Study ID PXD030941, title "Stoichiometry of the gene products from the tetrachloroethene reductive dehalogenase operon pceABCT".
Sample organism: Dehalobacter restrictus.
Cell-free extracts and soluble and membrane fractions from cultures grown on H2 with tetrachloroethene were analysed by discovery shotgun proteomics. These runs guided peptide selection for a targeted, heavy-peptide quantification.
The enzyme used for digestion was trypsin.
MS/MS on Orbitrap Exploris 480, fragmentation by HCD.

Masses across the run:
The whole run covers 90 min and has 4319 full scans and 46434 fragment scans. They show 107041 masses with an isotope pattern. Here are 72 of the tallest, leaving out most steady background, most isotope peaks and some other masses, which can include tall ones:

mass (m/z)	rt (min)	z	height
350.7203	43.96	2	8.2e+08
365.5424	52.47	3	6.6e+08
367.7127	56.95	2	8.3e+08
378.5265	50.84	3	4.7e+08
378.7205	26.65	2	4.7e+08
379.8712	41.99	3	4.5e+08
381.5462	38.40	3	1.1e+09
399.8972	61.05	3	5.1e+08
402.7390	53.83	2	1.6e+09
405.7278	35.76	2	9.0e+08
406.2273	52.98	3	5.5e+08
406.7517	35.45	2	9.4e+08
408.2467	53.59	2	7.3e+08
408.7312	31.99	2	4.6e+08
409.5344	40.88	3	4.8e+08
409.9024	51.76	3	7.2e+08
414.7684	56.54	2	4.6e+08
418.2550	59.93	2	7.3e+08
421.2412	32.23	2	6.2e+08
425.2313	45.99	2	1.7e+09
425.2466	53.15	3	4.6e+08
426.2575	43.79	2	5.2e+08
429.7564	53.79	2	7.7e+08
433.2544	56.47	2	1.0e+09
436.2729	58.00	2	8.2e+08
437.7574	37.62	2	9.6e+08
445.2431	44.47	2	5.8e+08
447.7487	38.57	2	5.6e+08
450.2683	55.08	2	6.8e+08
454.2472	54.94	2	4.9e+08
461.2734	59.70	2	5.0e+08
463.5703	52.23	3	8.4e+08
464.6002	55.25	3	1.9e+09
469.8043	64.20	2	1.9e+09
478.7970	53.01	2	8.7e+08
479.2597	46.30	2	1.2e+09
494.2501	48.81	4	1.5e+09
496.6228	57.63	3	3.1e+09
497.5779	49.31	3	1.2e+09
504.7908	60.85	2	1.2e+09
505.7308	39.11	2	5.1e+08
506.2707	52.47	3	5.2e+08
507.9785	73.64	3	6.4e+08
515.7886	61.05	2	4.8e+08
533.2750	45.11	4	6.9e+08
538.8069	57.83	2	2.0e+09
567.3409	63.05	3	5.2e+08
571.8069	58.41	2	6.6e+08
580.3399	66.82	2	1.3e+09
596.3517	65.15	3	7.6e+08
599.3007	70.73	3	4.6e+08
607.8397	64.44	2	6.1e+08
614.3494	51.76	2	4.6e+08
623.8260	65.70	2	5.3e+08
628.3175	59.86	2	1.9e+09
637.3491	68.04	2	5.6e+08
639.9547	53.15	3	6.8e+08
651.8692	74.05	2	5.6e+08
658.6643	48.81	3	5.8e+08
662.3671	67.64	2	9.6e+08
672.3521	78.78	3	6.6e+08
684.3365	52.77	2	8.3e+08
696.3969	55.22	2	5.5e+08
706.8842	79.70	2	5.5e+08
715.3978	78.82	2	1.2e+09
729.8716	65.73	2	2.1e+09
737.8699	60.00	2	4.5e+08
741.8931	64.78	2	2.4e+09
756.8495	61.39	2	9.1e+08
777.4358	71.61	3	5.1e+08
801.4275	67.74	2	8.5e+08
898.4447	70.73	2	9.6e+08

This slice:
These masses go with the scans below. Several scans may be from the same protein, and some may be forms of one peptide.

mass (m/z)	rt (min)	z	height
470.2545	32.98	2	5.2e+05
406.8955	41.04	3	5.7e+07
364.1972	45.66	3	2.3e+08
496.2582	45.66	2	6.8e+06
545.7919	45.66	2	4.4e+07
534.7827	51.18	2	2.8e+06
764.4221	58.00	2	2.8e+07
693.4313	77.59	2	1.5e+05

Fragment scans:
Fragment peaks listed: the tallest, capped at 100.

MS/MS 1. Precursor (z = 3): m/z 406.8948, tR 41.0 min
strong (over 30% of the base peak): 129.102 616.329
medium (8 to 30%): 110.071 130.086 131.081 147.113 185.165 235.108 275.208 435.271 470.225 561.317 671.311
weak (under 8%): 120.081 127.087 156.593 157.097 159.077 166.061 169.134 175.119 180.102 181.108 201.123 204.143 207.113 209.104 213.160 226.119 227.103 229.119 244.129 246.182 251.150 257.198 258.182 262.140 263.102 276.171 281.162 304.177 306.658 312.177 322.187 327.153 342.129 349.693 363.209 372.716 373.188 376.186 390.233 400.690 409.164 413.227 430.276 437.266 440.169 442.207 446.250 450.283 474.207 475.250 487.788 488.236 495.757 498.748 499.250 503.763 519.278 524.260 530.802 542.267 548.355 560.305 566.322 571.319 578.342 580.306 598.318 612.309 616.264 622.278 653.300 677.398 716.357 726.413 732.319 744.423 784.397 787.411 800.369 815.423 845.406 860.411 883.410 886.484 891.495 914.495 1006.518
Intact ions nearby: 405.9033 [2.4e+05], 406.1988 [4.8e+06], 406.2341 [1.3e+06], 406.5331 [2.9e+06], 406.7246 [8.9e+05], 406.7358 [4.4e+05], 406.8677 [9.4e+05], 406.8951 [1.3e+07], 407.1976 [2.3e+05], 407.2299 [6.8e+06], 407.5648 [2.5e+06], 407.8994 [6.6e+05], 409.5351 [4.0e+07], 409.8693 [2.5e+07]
Annotated peaks: y1 +K 147.11, y2 +K 275.21, y3 +D 390.23, y4 +E 519.28, y5 +P 616.33, y6 +K 744.42, y6^2 372.72, y7 +F 891.50, y7^2 446.25, y8 +D 1006.52, y8^2 503.76, y9^2 +I 560.31, b2 +VI 213.16, b4 +DF 475.25, y1-H2O 129.10, y1-NH3 130.09, y2-H2O 257.20, y2-NH3 258.18, y5-H2O 598.32, y6-H2O 726.41, a2 185.17, int(PED) 342.13, int(IDF) 376.19, int(KPED) 470.23, F immonium 120.08
Call: VIDFKPEDKK - 99%

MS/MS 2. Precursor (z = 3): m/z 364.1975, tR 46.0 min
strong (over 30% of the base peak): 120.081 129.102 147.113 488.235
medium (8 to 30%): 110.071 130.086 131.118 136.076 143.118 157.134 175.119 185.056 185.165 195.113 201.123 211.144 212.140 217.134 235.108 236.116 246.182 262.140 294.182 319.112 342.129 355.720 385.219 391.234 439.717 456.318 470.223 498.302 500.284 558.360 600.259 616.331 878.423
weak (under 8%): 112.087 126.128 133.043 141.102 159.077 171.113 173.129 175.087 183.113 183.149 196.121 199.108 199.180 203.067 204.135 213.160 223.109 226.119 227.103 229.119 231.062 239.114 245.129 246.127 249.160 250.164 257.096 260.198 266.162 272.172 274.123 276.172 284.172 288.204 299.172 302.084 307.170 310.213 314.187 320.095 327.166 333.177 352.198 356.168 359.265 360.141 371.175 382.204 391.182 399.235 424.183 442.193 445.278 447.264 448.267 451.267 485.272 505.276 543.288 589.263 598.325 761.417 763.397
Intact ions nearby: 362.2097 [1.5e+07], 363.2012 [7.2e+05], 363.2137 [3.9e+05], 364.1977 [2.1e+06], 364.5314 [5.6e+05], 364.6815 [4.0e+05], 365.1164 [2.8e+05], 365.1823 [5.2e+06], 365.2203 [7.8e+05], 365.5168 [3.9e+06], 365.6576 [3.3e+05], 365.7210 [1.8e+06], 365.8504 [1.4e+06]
Relative to scan 1, the neutral mass is about 128.09 Da lighter. Recurring here: scan 1's b2 and y1. Moved by the same mass: scan 1's y3 to 262.14 (y2 here), y4 to 391.18 (y3 here), y5 to 488.24 (y4 here), y6 to 616.33 (y5 here), y7 to 763.40 (y6 here).
Annotated peaks: y1 +K 147.11, y2 +D 262.14, y3 +E 391.18, y4 +P 488.24, y5 +K 616.33, y6 +F 763.40, y6^2 382.20, y7 +D 878.42, y7^2 439.72, b2 +VI 213.16, y1-H2O 129.10, y1-NH3 130.09, y4-H2O 470.22, y5-H2O 598.33, a2 185.17, int(PED) 342.13, F immonium 120.08
Call: VIDFKPEDK - 99%

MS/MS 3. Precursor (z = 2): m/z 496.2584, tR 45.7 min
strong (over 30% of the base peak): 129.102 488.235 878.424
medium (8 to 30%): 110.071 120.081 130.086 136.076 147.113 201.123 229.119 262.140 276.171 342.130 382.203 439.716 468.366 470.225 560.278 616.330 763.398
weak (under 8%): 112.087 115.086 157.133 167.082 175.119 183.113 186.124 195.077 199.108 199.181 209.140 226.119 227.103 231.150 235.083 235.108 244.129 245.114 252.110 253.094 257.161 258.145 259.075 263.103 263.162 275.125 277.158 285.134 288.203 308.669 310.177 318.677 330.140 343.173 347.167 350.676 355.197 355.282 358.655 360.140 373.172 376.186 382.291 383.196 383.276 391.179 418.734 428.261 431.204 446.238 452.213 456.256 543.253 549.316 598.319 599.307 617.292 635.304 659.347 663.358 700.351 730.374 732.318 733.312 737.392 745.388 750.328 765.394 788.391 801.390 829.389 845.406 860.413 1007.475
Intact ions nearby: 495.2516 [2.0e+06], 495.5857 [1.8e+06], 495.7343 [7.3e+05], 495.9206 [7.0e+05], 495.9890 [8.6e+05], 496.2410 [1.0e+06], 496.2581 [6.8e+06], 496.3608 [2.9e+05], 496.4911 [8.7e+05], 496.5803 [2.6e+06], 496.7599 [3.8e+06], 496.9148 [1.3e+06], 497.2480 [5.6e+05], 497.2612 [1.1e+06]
Against scan 2, this peptide measures about 99.07 Da lighter. The two peak together, so the shorter may have broken off the longer in the ion source. The peaks in common include that scan's y2, y3, y4, y5, y6, y6^2, y7 and y7^2.
Annotated peaks: y1 +K 147.11, y2 +D 262.14, y3 +E 391.18, y4 +P 488.24, y5 +K 616.33, y5^2 308.67, y6 +F 763.40, y6^2 382.20, y7 +D 878.42, y7^2 439.72, b2 +ID 229.12, b3 +F 376.19, b6 +KPE 730.37, b7 +D 845.41, y1-H2O 129.10, y1-NH3 130.09, y2-H2O 244.13, y2-NH3 245.11, y3-H2O 373.17, y4-H2O 470.23, y5-H2O 598.32, y5-NH3 599.31, y6-H2O 745.39, y7-H2O 860.41, y7-NH3^2 431.20, a2 201.12, int(PE-CO) 199.11, int(PE) 227.10, int(DF-CO) 235.11, int(DF) 263.10, int(FK) 276.17, int(PED) 342.13, int(KPE) 355.20, F immonium 120.08
Call: IDFKPEDK - 99%

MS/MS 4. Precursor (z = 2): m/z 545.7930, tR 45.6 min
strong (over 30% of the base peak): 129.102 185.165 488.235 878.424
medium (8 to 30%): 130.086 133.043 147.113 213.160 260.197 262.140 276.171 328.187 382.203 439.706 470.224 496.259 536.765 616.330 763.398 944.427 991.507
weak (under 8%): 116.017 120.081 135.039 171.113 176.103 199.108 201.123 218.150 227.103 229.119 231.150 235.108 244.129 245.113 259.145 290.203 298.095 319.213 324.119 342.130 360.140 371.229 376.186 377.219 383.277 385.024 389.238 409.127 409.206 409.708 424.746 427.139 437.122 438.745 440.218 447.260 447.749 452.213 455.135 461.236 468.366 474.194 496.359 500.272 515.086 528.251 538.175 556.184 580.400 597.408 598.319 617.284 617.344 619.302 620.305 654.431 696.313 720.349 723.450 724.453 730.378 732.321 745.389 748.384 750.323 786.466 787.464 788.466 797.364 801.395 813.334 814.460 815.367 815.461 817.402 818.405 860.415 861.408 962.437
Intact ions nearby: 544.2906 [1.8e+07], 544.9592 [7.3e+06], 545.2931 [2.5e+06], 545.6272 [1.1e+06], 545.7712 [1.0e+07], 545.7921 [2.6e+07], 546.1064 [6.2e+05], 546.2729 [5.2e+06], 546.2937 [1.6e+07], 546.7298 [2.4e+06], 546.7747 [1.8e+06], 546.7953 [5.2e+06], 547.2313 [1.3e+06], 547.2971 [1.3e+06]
The same neutral mass as scan 2, in a different charge state and at about the same time. Shared peaks include scan 2's b2, y1, y2, y4, y5, y6, y6^2 and y7.
Annotated peaks: y1 +K 147.11, y2 +D 262.14, y4 +PE 488.24, y5 +K 616.33, y6 +F 763.40, y6^2 382.20, y7 +D 878.42, y8 +I 991.51, y8^2 496.26, b2 +VI 213.16, b3 +D 328.19, y1-H2O 129.10, y1-NH3 130.09, y2-H2O 244.13, y2-NH3 245.11, y4-H2O 470.22, y5-H2O 598.32, y6-H2O 745.39, y7-H2O 860.42, a2 185.17, int(PE-CO) 199.11, int(ID-CO) 201.12, int(PE) 227.10, int(ID) 229.12, int(FK) 276.17, int(PED-H2O) 324.12, int(PED) 342.13, int(IDF) 376.19, F immonium 120.08
Call: VIDFKPEDK - 99%
Likely also present: RILITGC[Carbamidomethyl]PTGTGQEK/3 at m/z 544.29, with b3 383.28, y4 461.24, b4 496.36, b5 597.41, y6 619.30, b6 654.43, y7 720.35, b7 814.46, y8 817.40

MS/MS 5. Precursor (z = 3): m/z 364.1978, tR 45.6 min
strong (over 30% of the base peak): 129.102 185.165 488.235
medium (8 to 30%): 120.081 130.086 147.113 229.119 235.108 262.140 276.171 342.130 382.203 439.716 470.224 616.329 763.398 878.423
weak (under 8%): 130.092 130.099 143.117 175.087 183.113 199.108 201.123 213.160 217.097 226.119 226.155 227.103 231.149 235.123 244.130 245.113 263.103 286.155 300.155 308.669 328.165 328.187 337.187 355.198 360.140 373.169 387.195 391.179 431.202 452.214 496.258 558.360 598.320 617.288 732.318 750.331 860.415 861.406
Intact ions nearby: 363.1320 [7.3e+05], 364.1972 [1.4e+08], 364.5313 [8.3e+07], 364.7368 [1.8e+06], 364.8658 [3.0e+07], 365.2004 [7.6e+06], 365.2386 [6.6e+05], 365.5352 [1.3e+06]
The same neutral mass as scan 4, in a different charge state and at about the same time. Shared peaks include that scan's y1, y2, y4, y5, y6, y6^2, y7 and y8^2.
Annotated peaks: y1 +K 147.11, y2 +D 262.14, y3 +E 391.18, y4 +P 488.24, y5 +K 616.33, y5^2 308.67, y6 +F 763.40, y6^2 382.20, y7 +D 878.42, y7^2 439.72, y8^2 +I 496.26, b2 +VI 213.16, b3 +D 328.19, y1-H2O 129.10, y1-NH3 130.09, y2-H2O 244.13, y2-NH3 245.11, y3-H2O 373.17, y4-H2O 470.22, y5-H2O 598.32, y5-NH3^2 300.16, y7-H2O 860.42, y7-NH3 861.41, y7-NH3^2 431.20, a2 185.17, int(PE-CO) 199.11, int(ID-CO) 201.12, int(KP) 226.16, int(PE) 227.10, int(ID) 229.12, int(DF-CO) 235.11, int(DF) 263.10, int(FK) 276.17, int(KPE-H2O) 337.19, int(PED) 342.13, int(KPE) 355.20, F immonium 120.08
Call: VIDFKPEDK - 99%

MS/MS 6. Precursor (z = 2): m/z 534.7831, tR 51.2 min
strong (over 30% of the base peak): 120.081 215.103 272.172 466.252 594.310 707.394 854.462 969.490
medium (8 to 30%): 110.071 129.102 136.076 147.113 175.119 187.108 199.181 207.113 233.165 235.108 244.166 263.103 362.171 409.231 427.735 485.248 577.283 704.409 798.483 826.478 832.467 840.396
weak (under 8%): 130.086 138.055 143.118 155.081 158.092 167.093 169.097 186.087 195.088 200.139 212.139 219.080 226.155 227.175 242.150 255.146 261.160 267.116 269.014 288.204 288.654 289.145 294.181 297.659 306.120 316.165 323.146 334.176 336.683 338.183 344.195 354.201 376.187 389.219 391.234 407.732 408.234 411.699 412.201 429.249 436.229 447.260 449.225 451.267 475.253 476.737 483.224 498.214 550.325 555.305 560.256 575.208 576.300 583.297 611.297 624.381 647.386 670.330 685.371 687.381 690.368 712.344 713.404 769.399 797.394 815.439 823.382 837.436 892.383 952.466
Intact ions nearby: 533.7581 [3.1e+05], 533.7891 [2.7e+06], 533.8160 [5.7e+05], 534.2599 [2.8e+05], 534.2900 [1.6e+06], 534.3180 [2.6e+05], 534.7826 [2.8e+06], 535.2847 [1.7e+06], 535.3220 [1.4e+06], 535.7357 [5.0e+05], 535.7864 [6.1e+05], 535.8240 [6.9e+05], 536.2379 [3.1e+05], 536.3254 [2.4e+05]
Annotated peaks: none made
Call: unidentified

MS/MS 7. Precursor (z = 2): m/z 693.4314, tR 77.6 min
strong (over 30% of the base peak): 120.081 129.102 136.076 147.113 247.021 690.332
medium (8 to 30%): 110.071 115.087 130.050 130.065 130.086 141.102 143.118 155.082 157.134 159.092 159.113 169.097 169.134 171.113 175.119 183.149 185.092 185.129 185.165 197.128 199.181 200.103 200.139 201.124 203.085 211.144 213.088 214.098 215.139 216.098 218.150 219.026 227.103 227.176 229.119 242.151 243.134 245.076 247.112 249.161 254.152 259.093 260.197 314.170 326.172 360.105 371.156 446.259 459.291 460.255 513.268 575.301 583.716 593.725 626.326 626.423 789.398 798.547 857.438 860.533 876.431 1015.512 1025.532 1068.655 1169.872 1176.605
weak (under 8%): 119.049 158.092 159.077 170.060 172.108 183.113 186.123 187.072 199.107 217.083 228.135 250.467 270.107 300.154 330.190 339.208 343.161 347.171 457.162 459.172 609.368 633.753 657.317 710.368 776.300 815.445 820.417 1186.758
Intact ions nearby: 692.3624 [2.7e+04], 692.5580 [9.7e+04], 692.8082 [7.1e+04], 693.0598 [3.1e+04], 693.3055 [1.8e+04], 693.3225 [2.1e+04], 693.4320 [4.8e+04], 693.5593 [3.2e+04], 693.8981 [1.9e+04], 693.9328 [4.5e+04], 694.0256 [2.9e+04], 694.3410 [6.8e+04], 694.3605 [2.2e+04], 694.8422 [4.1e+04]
Annotated peaks: y1 +K 147.11, y2 +L 260.20, y4 +AQ 459.29, y7 +LLI 798.55, y10 +FLQ 1186.76, b2 +QA 200.10, b3 +F 347.17, b4 +L 460.26, y1-H2O 129.10, y1-NH3 130.09, a2 172.11, F immonium 120.08
Call: QAFLQLLIAQLK - 65%

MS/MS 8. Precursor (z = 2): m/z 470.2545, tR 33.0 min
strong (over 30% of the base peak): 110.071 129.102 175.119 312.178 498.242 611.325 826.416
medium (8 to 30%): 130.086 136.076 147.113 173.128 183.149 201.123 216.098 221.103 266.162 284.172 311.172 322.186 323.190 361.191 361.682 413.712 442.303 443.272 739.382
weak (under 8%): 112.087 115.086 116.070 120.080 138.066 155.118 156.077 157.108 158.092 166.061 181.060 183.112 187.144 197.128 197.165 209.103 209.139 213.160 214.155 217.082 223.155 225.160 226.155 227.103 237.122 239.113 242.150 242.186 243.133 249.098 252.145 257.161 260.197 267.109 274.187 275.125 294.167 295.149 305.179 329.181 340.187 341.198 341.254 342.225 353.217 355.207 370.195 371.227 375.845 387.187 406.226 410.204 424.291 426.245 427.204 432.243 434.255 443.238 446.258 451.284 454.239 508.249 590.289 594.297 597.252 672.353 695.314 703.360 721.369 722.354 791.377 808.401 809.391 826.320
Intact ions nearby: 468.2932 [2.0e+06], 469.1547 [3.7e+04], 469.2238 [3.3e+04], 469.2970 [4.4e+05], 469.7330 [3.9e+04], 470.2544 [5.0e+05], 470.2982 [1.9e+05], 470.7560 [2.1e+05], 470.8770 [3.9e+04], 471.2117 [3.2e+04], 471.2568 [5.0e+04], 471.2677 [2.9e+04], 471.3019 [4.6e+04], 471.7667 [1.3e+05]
Annotated peaks: y1 +R 175.12, y2 +H 312.18, y3 +D 427.20, y4 +A 498.24, y5 +L 611.33, y6 +Q 739.38, y6^2 370.20, y7 +S 826.42, y7^2 413.71, b2 +IS 201.12, b3 +Q 329.18, y1-H2O 157.11, y1-NH3 158.09, y2-H2O 294.17, y2-NH3 295.15, y5-NH3 594.30, y6-H2O 721.37, y6-NH3 722.35, y6-H2O^2 361.19, y6-NH3^2 361.68, y7-H2O 808.40, y7-NH3 809.39, b2-H2O 183.11, b3-H2O 311.17, a2 173.13, int(QL-CO) 214.16, int(SQ) 216.10, int(QL) 242.15, H immonium 110.07, R-NH3 immonium 112.09
Call: ISQLADHR - 99%

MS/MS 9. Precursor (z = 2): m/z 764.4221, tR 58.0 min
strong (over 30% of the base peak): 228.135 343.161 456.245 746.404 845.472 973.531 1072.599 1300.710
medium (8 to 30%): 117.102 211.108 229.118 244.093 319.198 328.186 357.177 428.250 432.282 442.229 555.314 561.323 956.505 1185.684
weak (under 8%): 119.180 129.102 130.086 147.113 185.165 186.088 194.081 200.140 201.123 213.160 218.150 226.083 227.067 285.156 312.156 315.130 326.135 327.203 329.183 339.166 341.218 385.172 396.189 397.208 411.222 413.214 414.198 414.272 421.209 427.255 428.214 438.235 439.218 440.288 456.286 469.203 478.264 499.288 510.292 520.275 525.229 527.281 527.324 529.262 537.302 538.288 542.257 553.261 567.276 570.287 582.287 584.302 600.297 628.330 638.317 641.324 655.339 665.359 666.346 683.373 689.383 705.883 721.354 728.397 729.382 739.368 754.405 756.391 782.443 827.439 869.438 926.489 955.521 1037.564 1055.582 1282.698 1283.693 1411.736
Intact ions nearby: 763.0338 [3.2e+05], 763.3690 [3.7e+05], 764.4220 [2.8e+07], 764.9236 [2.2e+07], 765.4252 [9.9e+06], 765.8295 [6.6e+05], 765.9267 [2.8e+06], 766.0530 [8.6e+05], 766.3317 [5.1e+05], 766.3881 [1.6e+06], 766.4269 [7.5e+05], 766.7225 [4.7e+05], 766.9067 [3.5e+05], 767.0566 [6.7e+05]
Annotated peaks: none made
Call: not identified

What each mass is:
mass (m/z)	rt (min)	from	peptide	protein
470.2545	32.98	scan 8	ISQLADHR	ispH
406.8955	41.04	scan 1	VIDFKPEDKK	ispH
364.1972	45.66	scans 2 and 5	VIDFKPEDK	ispH
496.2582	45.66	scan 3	IDFKPEDK	ispH
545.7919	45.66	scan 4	VIDFKPEDK	ispH
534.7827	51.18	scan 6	unknown	-
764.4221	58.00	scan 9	unknown	-
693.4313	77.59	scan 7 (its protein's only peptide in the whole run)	QAFLQLLIAQLK (uncertain)	Flagellar biosynthesis protein FlgD (A0A857DLD5), if the peptide is right (rests on one peptide)

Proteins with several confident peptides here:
- Scans 1, 2, 3, 4, 5 and 8: 4 peptides of 4-hydroxy-3-methylbut-2-enyl diphosphate reductase (ispH, A0A857DK34). These scans cover residues 598-605 and 623-632 of its 681 residues.